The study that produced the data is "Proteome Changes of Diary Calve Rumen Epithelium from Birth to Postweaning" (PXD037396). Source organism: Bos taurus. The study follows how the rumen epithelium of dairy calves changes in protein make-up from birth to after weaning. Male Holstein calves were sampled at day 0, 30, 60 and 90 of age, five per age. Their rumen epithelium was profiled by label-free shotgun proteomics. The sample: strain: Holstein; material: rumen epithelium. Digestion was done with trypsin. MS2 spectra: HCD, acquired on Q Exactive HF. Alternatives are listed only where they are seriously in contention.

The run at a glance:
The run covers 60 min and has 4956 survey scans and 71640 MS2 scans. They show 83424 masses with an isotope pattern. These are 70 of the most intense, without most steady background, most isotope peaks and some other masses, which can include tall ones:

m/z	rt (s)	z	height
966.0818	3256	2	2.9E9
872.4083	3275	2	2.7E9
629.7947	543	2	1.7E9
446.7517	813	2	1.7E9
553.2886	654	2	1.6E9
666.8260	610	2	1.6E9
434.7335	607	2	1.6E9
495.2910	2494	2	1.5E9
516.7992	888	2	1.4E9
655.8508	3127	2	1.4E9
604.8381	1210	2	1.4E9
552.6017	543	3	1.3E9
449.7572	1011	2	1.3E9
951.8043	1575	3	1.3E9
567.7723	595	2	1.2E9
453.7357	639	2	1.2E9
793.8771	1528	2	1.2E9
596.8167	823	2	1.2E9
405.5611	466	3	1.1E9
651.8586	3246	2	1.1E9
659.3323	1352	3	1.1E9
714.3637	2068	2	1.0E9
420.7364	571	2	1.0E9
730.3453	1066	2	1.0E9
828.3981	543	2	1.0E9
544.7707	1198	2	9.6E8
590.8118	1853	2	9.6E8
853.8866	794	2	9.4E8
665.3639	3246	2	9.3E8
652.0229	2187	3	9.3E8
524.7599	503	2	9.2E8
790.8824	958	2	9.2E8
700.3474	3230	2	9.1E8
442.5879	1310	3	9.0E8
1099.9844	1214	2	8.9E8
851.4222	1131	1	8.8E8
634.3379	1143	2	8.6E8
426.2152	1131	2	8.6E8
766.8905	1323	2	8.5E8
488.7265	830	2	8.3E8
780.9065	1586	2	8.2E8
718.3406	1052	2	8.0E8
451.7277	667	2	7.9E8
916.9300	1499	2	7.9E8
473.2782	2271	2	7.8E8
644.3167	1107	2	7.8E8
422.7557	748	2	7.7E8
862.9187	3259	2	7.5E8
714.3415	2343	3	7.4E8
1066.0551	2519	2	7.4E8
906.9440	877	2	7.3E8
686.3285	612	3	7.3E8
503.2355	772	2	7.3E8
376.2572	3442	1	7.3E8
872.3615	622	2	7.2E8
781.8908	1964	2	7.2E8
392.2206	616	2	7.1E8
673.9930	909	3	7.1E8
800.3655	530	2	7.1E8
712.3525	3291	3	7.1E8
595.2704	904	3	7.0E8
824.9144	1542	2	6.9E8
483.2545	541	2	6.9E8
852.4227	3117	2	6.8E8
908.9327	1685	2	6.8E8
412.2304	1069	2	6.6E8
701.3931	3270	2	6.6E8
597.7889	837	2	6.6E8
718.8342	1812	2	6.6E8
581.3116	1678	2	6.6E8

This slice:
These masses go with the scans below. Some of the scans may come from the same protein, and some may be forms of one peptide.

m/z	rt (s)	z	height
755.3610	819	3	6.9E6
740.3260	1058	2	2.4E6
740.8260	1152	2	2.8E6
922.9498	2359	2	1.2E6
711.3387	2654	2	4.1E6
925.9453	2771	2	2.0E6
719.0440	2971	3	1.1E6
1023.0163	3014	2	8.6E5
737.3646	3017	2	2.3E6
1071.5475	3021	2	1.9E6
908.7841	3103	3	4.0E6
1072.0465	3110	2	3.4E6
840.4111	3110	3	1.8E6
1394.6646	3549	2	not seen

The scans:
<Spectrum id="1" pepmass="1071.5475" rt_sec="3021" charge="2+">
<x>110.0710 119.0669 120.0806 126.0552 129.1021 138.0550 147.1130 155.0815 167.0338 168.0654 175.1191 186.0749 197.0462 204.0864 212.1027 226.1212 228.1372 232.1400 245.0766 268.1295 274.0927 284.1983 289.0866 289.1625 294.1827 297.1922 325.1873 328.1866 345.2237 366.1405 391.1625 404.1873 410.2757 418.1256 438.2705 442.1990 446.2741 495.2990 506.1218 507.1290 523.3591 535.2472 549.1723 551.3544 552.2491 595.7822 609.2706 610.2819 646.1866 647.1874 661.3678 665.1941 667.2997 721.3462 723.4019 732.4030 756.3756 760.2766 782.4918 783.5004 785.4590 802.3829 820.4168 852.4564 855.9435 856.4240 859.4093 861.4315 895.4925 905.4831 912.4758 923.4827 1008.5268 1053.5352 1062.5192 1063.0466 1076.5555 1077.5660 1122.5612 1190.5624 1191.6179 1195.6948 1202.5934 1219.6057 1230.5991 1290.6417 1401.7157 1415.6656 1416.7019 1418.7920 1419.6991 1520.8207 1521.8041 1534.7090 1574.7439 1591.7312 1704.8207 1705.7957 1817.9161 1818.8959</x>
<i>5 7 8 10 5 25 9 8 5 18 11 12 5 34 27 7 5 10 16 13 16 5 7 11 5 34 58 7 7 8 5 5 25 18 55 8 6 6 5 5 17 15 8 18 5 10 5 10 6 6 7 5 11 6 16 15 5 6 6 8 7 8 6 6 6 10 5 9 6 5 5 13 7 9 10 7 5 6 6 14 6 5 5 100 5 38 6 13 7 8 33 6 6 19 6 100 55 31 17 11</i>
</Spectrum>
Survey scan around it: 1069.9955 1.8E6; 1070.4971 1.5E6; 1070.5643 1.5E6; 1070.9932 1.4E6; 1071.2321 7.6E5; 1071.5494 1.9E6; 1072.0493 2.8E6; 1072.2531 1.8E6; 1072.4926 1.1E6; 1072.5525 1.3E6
Assignments:
175.12 y1 +R
232.14 y2 +G
345.22 y3 +I
446.27 y4 +T
661.37 y6 +NT
732.40 y7 +A
861.43 y8 +E
1122.56 y10 +NF
1219.61 y11 +P
1290.64 y12 +A
1419.70 y13 +E
1534.71 y14 +D
1591.73 y15 +G
1704.82 y16 +L
1817.92 y17 +L
155.08 b2 +PG
212.10 b3 +G
325.19 b4 +L
438.27 b5 +L
551.35 b6 +L
723.40 b8 +GD
852.46 b9 +E
923.48 b10 +A
1202.59 y11-NH3
905.48 b10-H2O
297.19 a4
410.28 a5
523.36 a6
895.49 a10
245.08 int DE
284.20 int GLL
391.16 int NFE
120.08 immonium F
Putative IDs:
1. PGGLLLGDEAPNFEANTTIGR (confident, 99%)
Protein: Peroxiredoxin-6 (PRDX6, O77834)

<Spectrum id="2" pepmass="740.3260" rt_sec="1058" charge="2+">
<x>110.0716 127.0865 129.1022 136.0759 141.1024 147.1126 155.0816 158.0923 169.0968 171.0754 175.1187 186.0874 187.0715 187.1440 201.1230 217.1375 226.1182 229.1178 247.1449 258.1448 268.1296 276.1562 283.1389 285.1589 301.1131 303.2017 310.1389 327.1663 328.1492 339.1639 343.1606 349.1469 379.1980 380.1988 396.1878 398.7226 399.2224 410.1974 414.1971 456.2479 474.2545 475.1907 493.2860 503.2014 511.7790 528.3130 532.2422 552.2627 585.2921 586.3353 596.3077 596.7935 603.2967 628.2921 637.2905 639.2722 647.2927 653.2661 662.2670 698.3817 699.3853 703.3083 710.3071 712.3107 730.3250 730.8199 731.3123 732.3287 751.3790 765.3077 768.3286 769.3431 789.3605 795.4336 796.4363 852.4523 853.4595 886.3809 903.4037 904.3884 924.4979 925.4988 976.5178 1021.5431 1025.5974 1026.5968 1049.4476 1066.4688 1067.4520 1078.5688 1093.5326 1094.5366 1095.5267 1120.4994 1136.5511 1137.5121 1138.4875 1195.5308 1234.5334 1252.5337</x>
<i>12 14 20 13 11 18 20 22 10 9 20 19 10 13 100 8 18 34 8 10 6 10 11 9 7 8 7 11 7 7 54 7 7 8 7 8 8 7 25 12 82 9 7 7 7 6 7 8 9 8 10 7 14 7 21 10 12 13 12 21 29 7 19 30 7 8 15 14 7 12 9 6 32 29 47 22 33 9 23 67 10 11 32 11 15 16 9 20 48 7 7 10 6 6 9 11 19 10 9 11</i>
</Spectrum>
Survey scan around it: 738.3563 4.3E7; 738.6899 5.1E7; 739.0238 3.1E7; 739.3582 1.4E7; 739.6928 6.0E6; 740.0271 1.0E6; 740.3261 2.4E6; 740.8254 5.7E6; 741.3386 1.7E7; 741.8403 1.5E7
Assignments:
147.11 y1 +K
276.16 y2 +E
474.25 y4 +PT
603.30 y5 +E
789.36 y7 +GE
903.40 y8 +N
1066.47 y9 +Y
1137.51 y10 +A
229.12 b2 +DI
343.16 b3 +N
414.20 b4 +A
129.10 y1-H2O
258.14 y2-H2O
456.25 y4-H2O
585.29 y5-H2O
886.38 y8-NH3
1049.45 y9-NH3
396.19 b4-H2O
201.12 a2
301.11 int NGE
310.14 int EPT-H2O
328.15 int EPT
136.08 immonium Y
Putative IDs:
1. DINAYNGEEPTEK (fairly confident, 90%)
Protein: Peroxiredoxin-6 (PRDX6, O77834)

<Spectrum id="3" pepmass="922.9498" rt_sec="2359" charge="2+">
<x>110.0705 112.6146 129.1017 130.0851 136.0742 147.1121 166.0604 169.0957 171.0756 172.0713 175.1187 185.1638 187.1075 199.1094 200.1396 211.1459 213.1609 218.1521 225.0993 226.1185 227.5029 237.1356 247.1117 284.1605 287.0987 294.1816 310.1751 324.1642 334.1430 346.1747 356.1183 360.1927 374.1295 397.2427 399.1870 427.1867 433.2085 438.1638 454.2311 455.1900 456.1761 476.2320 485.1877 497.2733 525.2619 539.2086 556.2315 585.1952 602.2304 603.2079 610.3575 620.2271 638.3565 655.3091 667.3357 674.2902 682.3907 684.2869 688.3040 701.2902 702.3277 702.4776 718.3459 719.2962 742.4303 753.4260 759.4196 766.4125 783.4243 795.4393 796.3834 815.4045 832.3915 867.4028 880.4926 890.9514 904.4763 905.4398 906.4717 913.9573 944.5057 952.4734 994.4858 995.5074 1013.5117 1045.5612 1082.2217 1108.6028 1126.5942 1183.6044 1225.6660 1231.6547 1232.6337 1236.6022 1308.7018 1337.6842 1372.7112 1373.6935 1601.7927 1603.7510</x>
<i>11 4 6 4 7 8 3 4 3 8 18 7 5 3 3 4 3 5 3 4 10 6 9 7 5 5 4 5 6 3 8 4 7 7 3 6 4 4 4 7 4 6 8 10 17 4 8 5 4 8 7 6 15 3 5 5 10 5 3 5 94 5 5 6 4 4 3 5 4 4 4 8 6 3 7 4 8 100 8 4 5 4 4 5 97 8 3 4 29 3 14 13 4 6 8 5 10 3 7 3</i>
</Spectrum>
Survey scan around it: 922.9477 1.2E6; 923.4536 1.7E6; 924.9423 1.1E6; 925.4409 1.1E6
Assignments:
147.11 y1 +K
218.15 y2 +A
476.23 y4 +EE
702.33 y6 +PE
815.40 y7 +I
1013.51 y9 +PT
1126.59 y10 +L
1225.67 y11 +V
1372.71 y12 +M(ox)
172.07 b2 +NG
287.10 b3 +D
374.13 b4 +S
620.23 b6 +VM(ox)
719.30 b7 +V
832.39 b8 +L
129.10 y1-H2O
130.09 y1-NH3
200.14 y2-H2O
995.51 y9-H2O
1108.60 y10-H2O
1308.70 y12-CH4SO
356.12 b4-H2O
455.19 b5-H2O
456.18 b5-NH3
556.23 b6-CH4SO
602.23 b6-H2O
603.21 b6-NH3
701.29 b7-H2O
890.95 parent-CH4SO²⁺
913.96 parent-H2O²⁺
169.10 int SV-H2O
185.16 int VL-CO
187.11 int SV
213.16 int VL
247.11 int VM(ox)
334.14 int SVM(ox)
360.19 int M(ox)VL
433.21 int SVM(ox)V
485.19 int PEEE
Putative IDs:
1. NGDSVM(ox)VLPTIPEEEAK (confident, 99%)
Protein: Peroxiredoxin-6 (PRDX6, O77834)

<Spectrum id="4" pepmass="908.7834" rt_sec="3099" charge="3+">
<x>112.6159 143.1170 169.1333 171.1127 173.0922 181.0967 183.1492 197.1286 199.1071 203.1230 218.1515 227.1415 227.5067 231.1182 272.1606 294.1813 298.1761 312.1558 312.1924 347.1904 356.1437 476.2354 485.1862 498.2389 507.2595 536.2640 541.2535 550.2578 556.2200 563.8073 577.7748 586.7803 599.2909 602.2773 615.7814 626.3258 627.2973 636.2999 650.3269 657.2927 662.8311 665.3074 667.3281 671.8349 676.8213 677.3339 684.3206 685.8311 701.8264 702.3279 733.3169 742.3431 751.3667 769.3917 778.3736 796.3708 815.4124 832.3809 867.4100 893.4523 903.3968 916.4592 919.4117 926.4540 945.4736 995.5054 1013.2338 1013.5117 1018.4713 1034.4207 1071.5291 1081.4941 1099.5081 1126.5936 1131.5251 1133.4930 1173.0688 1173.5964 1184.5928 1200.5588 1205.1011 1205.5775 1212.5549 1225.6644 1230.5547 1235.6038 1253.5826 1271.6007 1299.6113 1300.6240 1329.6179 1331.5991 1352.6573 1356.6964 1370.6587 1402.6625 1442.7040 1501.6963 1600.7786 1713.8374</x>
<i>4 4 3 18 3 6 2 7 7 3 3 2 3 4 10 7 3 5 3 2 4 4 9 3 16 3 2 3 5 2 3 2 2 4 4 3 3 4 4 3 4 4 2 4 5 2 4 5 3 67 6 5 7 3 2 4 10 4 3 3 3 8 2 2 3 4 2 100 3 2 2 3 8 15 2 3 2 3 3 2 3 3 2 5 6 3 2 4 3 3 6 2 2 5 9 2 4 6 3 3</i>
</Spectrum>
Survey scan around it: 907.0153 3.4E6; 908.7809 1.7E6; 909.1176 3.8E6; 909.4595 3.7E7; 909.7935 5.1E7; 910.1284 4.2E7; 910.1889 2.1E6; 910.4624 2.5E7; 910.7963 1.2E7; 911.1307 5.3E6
Compared with scan 3, this peptide measures about 879.44 Da heavier. Recurring here: scan 3's y2, y4, y6, y7, y9, y10 and y11. Moved by the same mass: scan 3's b4 to 1253.58 (b12 here).
Assignments:
218.15 y2 +AK
347.19 y3 +E
476.24 y4 +E
702.33 y6 +PE
815.41 y7 +I
916.46 y8 +T
1013.51 y9 +P
507.26 y9²⁺
1126.59 y10 +L
563.81 y10²⁺
1225.66 y11 +V
1071.53 y19²⁺
171.11 b2 +VA
272.16 b3 +T
769.39 b7
1253.58 b12
627.30 b12²⁺
1352.66 b13 +V
676.82 b13²⁺
684.32 y6-H2O
995.51 y9-H2O
1713.84 y16-NH3
751.37 b7-H2O
143.12 a2
169.13 int PV-CO
173.09 int AT
181.10 int TP-H2O
197.13 int PV
199.11 int TP
294.18 int LPT-H2O
298.18 int TPV
312.16 int PVD
312.19 int LPT
356.14 int PEE
485.19 int PEEE
626.33 int PVDWK
667.33 int PTIPEE
Putative IDs:
1. VATPVDWKN(-nh3)GDSVM(ox)VLPTIPEEEAK (leaning, 65%)
2. other (doubtful, 35%)
Protein: Peroxiredoxin-6 (PRDX6, O77834), if the peptide is right

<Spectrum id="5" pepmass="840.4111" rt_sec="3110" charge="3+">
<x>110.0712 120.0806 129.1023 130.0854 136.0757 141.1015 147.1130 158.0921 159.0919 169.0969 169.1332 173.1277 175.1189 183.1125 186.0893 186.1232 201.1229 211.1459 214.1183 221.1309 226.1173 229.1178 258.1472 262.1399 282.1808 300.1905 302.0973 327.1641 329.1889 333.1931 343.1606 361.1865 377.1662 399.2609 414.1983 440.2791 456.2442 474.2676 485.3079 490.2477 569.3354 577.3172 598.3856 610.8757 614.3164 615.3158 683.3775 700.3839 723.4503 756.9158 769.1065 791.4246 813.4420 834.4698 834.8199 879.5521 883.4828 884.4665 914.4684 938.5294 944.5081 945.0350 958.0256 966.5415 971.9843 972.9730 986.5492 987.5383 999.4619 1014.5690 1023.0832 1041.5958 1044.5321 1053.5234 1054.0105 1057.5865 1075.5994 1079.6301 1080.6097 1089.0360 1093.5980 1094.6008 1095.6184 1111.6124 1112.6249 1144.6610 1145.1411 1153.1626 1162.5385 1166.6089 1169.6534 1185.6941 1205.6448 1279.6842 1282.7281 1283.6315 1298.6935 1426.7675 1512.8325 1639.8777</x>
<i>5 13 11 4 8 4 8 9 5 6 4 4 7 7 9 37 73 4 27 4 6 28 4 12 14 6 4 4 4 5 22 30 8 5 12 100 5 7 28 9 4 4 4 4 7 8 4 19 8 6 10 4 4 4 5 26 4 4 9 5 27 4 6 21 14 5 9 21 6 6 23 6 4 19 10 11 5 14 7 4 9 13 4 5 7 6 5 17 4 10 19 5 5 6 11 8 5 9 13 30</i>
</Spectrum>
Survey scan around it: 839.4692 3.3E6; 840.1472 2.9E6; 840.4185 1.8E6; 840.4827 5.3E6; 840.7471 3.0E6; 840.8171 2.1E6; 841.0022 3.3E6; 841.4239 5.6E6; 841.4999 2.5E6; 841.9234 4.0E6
Against scan 2, the neutral mass is about 1039.57 Da heavier. The peaks in common include that scan's b2, b3, b4 and y1.
Assignments:
147.11 y1 +K
262.14 y2 +D
377.17 y3 +D
490.25 y4 +I
700.38 y6 +PI
944.51 y8 +PF
1057.59 y9 +L
1185.69 y10 +K
1512.83 y13 +PTE
756.92 y13²⁺
914.47 y16²⁺ +GEE
971.98 y17²⁺ +N(deam)
1053.52 y18²⁺ +Y
1089.04 y19²⁺ +A
229.12 b2 +DI
343.16 b3 +N
414.20 b4 +A
129.10 y1-H2O
130.09 y1-NH3
201.12 a2
302.10 int N(deam)GE
456.24 int PTEK
683.38 int PFPIID
120.08 immonium F
136.08 immonium Y
Putative IDs:
1. DINAYN(deam)GEEPTEKLPFPIIDDK (confident, 98%)
Protein: Peroxiredoxin-6 (PRDX6, O77834)

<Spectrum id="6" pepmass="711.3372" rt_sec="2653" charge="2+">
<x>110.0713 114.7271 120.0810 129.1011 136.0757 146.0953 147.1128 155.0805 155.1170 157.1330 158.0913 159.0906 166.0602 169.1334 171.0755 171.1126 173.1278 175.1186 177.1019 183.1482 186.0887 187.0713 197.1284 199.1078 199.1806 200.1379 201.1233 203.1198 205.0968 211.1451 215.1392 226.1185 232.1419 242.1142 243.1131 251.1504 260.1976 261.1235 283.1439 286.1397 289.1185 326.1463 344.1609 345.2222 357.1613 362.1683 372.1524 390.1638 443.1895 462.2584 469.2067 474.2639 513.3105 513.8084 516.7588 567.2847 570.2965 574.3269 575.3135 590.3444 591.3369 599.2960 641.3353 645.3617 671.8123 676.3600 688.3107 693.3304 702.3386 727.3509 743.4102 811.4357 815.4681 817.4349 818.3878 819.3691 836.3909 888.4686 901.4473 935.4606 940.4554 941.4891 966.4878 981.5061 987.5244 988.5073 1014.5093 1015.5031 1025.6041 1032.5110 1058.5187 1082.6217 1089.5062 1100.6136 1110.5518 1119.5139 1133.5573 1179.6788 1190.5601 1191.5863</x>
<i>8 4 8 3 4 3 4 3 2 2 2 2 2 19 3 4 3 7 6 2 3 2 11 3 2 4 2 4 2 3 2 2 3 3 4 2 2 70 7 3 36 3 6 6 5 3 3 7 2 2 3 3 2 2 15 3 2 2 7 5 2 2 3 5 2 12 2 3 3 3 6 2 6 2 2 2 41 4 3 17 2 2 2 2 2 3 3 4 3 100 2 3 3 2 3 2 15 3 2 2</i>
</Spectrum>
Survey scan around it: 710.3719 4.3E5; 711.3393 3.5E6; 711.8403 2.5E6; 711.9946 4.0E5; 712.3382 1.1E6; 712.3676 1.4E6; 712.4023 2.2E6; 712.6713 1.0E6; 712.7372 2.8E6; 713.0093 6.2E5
Assignments:
175.12 y1 +R
232.14 y2 +G
345.22 y3 +L
474.26 y4 +E
575.31 y5 +T
676.36 y6 +T
836.39 y7 +C(cam)
935.46 y8 +V
1032.51 y9 +P
516.76 y9²⁺
1133.56 y10 +T
567.28 y10²⁺
289.12 b2 +(+26)-DF
390.16 b3 +T
158.09 y1-NH3
818.39 y7-H2O
819.37 y7-NH3
1014.51 y9-H2O
372.15 b3-H2O
469.21 b4-H2O
261.12 a2
362.17 a3
702.34 parent-H2O²⁺
169.13 int PV-CO
171.11 int LG
197.13 int PV
199.11 int TP
357.16 int PVC(cam)
120.08 immonium F
Putative IDs:
1. (+26)-DFTPVC(cam)TTELGR (leaning, 80%)
2. other (doubtful, 20%)
Protein: Peroxiredoxin-6 (PRDX6, O77834), if the peptide is right

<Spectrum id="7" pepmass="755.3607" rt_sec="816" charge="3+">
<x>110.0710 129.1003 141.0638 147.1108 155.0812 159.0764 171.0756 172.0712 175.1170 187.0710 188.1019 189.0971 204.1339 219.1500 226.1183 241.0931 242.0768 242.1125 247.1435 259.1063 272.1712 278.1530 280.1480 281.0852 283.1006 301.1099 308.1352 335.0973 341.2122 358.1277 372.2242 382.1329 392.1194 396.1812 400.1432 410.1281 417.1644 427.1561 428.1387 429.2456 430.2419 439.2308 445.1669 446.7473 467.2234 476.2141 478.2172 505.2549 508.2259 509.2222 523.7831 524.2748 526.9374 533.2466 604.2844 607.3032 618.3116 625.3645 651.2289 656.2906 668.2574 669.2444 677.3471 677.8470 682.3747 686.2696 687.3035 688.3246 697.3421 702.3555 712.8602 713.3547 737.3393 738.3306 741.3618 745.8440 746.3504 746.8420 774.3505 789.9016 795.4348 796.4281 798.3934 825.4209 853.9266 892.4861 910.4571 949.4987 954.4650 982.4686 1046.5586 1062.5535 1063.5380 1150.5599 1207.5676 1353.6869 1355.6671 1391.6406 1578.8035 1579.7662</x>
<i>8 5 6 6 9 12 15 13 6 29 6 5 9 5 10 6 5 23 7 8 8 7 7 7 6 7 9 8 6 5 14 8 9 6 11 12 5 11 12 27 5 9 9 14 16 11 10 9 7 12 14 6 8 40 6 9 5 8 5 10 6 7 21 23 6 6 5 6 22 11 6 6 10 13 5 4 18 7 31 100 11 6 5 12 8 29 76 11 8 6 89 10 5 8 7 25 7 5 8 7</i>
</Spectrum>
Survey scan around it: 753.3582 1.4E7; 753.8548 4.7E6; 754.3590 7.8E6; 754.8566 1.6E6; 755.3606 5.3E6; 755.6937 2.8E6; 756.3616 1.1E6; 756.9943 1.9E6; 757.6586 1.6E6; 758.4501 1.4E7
Assignments: nothing assigned
Putative IDs: not identified

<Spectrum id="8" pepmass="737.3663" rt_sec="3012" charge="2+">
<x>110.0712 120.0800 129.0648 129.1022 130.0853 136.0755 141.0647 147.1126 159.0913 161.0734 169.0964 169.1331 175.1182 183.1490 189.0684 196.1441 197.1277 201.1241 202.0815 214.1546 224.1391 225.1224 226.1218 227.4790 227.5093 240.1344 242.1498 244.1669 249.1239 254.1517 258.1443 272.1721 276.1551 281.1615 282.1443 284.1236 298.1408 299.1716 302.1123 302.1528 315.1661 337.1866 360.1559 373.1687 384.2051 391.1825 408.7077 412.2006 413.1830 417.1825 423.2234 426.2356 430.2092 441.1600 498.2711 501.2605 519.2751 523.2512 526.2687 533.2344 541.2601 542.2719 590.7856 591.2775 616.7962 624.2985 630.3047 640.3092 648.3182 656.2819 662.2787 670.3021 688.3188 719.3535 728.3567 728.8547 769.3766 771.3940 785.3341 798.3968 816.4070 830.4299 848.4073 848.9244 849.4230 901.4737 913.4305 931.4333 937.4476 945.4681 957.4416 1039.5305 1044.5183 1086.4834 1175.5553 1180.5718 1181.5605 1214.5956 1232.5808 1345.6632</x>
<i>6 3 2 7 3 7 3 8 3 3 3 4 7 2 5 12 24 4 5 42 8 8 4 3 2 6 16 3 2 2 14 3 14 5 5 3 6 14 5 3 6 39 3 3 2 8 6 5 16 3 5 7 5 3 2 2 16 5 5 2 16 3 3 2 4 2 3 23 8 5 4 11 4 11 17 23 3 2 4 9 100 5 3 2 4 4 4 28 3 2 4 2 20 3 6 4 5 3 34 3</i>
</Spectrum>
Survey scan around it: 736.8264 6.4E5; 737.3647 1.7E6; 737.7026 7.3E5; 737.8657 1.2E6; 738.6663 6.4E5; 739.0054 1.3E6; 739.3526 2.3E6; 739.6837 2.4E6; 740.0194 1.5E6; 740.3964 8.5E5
Assignments:
147.11 y1 +K
276.16 y2 +E
391.18 y3 +D
519.28 y4 +K
648.32 y5 +E
719.35 y6 +A
816.41 y7 +P
408.71 y7²⁺
931.43 y8 +D
1044.52 y9 +L
1175.56 y10 +M
1232.58 y11 +G
616.80 y11²⁺
1345.66 y12 +L
242.15 b2 +QL
299.17 b3 +G
430.21 b4 +M
542.27 b10²⁺
129.10 y1-H2O
130.09 y1-NH3
258.14 y2-H2O
373.17 y3-H2O
501.26 y4-H2O
630.30 y5-H2O
798.40 y7-H2O
913.43 y8-H2O
224.14 b2-H2O
225.12 b2-NH3
281.16 b3-H2O
282.14 b3-NH3
412.20 b4-H2O
413.18 b4-NH3
526.27 b5-NH3
640.31 b6-H2O
937.45 b9-H2O
1180.57 b11-H2O
590.79 b11-H2O²⁺
591.28 b11-NH3²⁺
214.15 a2
728.36 parent-H2O²⁺
728.85 parent-NH3²⁺
161.07 int GM-CO
169.10 int PA
189.07 int GM
284.12 int DPA
298.14 int PAE
302.15 int LGM
360.16 int MLD
417.18 int GMLD
426.24 int PAEK
541.26 int PAEKD
670.30 int PAEKDE
Putative IDs:
1. QLGMLDPAEKDEK (confident, 99%)
Protein: Peroxiredoxin-6 (PRDX6, O77834)

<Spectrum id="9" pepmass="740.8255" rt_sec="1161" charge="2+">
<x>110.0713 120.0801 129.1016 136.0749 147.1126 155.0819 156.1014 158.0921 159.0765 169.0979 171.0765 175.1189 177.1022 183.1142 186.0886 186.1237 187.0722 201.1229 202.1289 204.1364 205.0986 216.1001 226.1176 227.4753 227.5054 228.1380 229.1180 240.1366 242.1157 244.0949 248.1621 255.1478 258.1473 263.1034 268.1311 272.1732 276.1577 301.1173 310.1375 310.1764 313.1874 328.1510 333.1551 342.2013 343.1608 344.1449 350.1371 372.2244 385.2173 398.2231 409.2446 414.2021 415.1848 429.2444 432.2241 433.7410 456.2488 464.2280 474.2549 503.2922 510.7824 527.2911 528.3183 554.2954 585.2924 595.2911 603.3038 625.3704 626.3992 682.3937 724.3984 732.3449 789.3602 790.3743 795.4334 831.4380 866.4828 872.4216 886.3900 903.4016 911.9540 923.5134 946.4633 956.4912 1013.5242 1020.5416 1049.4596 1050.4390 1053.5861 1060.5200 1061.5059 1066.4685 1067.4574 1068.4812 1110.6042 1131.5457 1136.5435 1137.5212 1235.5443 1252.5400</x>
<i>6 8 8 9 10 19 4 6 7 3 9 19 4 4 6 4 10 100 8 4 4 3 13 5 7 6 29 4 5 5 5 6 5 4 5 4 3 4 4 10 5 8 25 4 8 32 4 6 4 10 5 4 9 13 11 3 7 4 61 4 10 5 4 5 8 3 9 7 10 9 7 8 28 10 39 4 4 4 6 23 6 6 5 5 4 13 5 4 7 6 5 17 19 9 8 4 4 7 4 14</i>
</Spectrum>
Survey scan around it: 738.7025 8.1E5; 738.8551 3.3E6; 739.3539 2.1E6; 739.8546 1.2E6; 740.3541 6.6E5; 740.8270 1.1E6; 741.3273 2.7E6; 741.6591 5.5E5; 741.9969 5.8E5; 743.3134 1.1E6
Relative to scan 2, the neutral mass is about 1.00 Da heavier. Shared peaks include that scan's y1, y2, y4, y5, y7, y8, y9 and y10.
Assignments:
147.11 y1 +K
276.16 y2 +E
474.25 y4 +PT
603.30 y5 +E
732.34 y6 +E
789.36 y7 +G
903.40 y8 +N
1066.47 y9 +Y
1137.52 y10 +A
1252.54 y11 +N(deam)
229.12 b2 +DI
344.14 b3 +N(deam)
415.18 b4 +A
129.10 y1-H2O
258.15 y2-H2O
456.25 y4-H2O
585.29 y5-H2O
886.39 y8-NH3
1049.46 y9-NH3
201.12 a2
159.08 int N(deam)A-CO
187.07 int N(deam)A
310.14 int EPT-H2O
328.15 int EPT
350.14 int N(deam)AY
136.07 immonium Y
202.13 a2 M+1
Putative IDs:
1. DIN(deam)AYNGEEPTEK (confident, 99%)
Protein: Peroxiredoxin-6 (PRDX6, O77834)

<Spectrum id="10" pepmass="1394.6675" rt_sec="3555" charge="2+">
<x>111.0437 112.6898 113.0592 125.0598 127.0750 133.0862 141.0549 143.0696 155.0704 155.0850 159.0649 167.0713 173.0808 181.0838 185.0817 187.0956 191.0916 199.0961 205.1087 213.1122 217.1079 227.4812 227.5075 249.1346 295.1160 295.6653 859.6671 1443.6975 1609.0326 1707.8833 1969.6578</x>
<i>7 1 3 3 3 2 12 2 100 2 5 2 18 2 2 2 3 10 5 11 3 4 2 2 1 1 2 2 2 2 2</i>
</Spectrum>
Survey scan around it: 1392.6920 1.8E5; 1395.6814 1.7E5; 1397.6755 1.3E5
Assignments: nothing assigned
Putative IDs: none found

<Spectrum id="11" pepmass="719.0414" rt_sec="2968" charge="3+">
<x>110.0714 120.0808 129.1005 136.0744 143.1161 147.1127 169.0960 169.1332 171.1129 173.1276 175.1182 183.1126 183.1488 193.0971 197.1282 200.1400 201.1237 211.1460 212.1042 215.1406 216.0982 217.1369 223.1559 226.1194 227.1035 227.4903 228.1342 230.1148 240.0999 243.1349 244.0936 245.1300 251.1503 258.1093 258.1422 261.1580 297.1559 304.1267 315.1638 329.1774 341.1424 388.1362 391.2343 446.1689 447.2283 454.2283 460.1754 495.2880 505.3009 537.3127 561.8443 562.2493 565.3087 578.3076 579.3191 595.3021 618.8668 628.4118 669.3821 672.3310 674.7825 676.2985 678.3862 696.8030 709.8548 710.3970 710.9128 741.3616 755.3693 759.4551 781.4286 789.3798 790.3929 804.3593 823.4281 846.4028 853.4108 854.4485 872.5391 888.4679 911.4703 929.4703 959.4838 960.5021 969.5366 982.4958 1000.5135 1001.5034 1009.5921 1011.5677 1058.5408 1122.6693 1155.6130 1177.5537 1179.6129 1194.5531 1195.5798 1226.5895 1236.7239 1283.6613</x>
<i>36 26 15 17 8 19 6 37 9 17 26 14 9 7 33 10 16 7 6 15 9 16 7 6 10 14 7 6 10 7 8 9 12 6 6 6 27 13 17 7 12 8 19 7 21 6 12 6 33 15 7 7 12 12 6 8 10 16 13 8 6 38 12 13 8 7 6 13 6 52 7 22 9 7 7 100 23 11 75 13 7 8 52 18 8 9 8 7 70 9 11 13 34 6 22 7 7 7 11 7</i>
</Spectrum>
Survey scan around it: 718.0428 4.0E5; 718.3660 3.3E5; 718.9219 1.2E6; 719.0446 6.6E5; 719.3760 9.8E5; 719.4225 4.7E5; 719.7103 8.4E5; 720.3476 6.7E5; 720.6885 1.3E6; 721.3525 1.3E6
Assignments:
175.12 y1 +R
447.23 y5
562.25 y6 +D
676.30 y7 +N
789.38 y8 +L
846.40 y9 +G
959.48 y10 +I
1058.54 y11 +V
1155.61 y12 +P
578.31 y12²⁺
1283.66 y14 +GA
245.13 b2 +IM
672.33 b6
929.47 b9 +TVG
1000.51 b10 +A
755.37 b7-H2O
854.45 b8-H2O
911.47 b9-H2O
982.50 b10-H2O
1179.61 b12-NH3
217.14 a2
226.12 int GAP
228.13 int VGA
258.14 int TVG
329.18 int TVGA
446.17 int MDQA
Putative IDs:
1. IMDQALTVGAPVIGLNDSGGAR (confident, 99%)
Protein: Propionyl-CoA carboxylase beta chain, mitochondrial (PCCB, Q2TBR0)

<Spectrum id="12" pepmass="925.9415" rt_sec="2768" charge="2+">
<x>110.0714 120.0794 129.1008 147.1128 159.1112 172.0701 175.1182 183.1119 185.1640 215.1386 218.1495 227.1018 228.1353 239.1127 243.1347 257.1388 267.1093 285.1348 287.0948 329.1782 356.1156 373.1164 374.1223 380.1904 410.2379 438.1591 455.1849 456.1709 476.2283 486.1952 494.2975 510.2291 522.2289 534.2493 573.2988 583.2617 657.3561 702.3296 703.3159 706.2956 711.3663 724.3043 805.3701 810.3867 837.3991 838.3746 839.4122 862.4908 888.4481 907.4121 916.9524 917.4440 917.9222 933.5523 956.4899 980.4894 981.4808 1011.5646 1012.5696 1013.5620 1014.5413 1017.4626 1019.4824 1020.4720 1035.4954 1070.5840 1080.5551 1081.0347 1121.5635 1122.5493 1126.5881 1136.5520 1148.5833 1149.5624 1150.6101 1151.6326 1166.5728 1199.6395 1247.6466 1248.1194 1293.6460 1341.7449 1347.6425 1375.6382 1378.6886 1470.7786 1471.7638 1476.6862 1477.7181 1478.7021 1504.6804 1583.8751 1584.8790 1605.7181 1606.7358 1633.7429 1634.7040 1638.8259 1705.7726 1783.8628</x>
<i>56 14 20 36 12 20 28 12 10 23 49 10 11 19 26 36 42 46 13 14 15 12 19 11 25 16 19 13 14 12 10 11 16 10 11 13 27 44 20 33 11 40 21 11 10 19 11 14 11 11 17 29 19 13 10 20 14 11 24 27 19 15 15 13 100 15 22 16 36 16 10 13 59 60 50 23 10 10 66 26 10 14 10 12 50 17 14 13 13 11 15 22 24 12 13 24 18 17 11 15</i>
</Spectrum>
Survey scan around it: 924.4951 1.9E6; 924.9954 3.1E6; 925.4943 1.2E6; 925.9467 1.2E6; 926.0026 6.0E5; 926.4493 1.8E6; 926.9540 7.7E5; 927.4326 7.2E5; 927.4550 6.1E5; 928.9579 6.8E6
Compared with scan 3, this peptide measures about 5.98 Da heavier. The peaks in common include scan 3's b2, b3, y1, y2 and y4. Moved by the same mass: that scan's y12 to 1378.69.
Assignments:
147.11 y1 +K
218.15 y2 +A
476.23 y4 +EE
724.30 y6 +PE(na)
837.40 y7 +I
1035.50 y9 +PT
1148.58 y10 +L
1247.65 y11 +V
1378.69 y12 +M
172.07 b2 +NG
287.09 b3 +D
703.32 b7
1375.64 b13
1504.68 b14 +E
1633.74 b15 +E
129.10 y1-H2O
329.18 y3-H2O
706.30 y6-H2O
356.12 b4-H2O
455.18 b5-H2O
456.17 b5-NH3
916.95 parent-H2O²⁺
917.44 parent-NH3²⁺
Putative IDs:
1. NGDSVMVLPTIPEEEAK and a sodium ion in place of a proton (+21.982 Da), position not fixed by the fragments (fairly confident, 90%)
Protein: Peroxiredoxin-6 (PRDX6, O77834)

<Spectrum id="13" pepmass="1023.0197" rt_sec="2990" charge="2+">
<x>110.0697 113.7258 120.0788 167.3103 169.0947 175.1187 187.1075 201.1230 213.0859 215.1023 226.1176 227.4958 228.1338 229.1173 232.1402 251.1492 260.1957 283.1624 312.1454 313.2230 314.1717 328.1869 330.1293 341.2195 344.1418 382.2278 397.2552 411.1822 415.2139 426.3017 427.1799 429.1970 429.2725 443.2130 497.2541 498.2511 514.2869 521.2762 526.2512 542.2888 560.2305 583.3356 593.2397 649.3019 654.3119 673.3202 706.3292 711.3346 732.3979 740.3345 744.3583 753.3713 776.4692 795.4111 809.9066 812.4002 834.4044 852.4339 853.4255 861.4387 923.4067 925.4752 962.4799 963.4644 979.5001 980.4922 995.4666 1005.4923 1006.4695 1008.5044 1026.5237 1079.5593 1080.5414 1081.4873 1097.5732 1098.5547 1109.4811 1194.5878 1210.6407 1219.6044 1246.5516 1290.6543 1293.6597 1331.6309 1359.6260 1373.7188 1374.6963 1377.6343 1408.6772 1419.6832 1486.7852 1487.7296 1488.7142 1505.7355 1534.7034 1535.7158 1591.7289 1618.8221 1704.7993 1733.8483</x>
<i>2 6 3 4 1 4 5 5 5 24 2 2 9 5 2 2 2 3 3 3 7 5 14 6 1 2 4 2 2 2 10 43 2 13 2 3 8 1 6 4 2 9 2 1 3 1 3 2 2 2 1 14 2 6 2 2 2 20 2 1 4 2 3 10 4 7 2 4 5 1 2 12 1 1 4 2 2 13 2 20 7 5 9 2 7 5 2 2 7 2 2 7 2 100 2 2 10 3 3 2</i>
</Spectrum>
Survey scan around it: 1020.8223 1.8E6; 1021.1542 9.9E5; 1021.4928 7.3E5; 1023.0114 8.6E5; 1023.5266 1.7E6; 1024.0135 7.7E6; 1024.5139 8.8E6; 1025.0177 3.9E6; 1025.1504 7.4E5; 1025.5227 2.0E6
Relative to scan 1, this peptide measures about 97.06 Da lighter. The peaks in common include that scan's y2, y7, y8, y11, y13, y14, y15 and y16. Shifted by that mass: scan 1's b4 to 228.13 (b3 here), b5 to 341.22 (b4 here).
Assignments:
175.12 y1 +R
232.14 y2 +G
732.40 y7
861.44 y8 +E
1008.50 y9 +F
1219.60 y11 +PN
1419.68 y13 +EA
1534.70 y14 +D
1591.73 y15 +G
1704.80 y16 +L
228.13 b3 +GGL
341.22 b4 +L
313.22 a4
120.08 immonium F
1535.72 y14 M+1
Putative IDs:
1. GGLLLGDEAPNFEANTTIGR (fairly confident, 90%)
Protein: Peroxiredoxin-6 (PRDX6, O77834)

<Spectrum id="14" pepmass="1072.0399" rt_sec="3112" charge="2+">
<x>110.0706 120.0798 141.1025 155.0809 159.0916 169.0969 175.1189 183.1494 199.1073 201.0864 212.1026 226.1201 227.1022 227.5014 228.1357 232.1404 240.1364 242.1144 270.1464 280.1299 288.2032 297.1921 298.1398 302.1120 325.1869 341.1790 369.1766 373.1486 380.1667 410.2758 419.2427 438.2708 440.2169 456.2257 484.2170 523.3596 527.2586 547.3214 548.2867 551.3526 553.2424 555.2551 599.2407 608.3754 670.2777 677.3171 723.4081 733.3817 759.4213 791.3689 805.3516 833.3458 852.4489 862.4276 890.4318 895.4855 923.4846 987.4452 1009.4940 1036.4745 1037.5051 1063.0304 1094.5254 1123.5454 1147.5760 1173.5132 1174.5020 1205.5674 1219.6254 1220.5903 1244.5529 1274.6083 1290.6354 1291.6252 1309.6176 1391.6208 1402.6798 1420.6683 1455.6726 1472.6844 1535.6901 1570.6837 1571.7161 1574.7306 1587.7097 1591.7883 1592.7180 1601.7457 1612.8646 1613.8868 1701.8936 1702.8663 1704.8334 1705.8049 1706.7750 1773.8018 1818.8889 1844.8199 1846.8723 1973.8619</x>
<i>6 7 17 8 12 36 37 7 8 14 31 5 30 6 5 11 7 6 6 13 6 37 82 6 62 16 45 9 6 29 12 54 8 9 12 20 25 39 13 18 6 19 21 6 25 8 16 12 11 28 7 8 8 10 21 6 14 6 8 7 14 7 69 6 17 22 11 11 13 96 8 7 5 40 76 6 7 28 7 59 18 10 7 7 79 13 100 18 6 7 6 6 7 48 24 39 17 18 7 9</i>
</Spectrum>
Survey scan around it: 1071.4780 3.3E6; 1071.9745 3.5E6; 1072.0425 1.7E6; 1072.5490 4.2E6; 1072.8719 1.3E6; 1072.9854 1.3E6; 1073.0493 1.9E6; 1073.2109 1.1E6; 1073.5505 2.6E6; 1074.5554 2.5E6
Relative to scan 1, the neutral mass is about 0.98 Da heavier. Recurring here: scan 1's b4, b5, b6, b8, b9, b10, y1 and y2. Shifted by that mass: scan 1's y7 to 733.38, y8 to 862.43, y10 to 1123.55, y11 to 1220.59, y12 to 1291.63.
Assignments:
175.12 y1 +R
232.14 y2 +G
547.32 y5 +TTI
733.38 y7 +AN(deam)
862.43 y8 +E
1009.49 y9 +F
1123.55 y10 +N
1220.59 y11 +P
1291.63 y12 +A
1420.67 y13 +E
1535.69 y14 +D
1592.72 y15 +G
1705.80 y16 +L
1818.89 y17 +L
155.08 b2 +PG
212.10 b3 +G
325.19 b4 +L
438.27 b5 +L
551.35 b6 +L
608.38 b7 +G
723.41 b8 +D
852.45 b9 +E
923.48 b10 +A
1274.61 y12-NH3
297.19 a4
410.28 a5
523.36 a6
895.49 a10
1063.03 parent-H2O²⁺
228.14 int GGL
280.13 int EAP-H2O
298.14 int EAP
120.08 immonium F
Putative IDs:
1. PGGLLLGDEAPNFEAN(deam)TTIGR (confident, 98%)
Protein: Peroxiredoxin-6 (PRDX6, O77834)

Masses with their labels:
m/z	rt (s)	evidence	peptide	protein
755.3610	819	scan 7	unknown	-
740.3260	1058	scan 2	DINAYNGEEPTEK	PRDX6
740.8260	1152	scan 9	DIN(deam)AYNGEEPTEK	PRDX6
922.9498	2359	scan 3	NGDSVM(ox)VLPTIPEEEAK	PRDX6
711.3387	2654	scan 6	(+26)-DFTPVC(cam)TTELGR (uncertain)	PRDX6, if the peptide is right
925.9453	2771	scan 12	NGDSVMVLPTIPEEEAK + a sodium ion in place of a proton (+21.982 Da) (site open)	PRDX6
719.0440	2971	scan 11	IMDQALTVGAPVIGLNDSGGAR	PCCB
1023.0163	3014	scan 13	GGLLLGDEAPNFEANTTIGR	PRDX6
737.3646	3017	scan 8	QLGMLDPAEKDEK	PRDX6
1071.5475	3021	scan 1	PGGLLLGDEAPNFEANTTIGR	PRDX6
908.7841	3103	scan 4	VATPVDWKN(-nh3)GDSVM(ox)VLPTIPEEEAK (uncertain)	PRDX6, if the peptide is right
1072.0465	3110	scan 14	PGGLLLGDEAPNFEAN(deam)TTIGR	PRDX6
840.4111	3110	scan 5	DINAYN(deam)GEEPTEKLPFPIIDDK	PRDX6
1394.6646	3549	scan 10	unknown	-

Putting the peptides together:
- Scans 1, 2, 3, 5, 8, 9, 12, 13 and 14: 6 peptides of Peroxiredoxin-6 (PRDX6, O77834). These scans cover residues 2-22, 85-106, 113-125 and 183-199 of its 224 residues. Scans 4 and 6 may belong here too.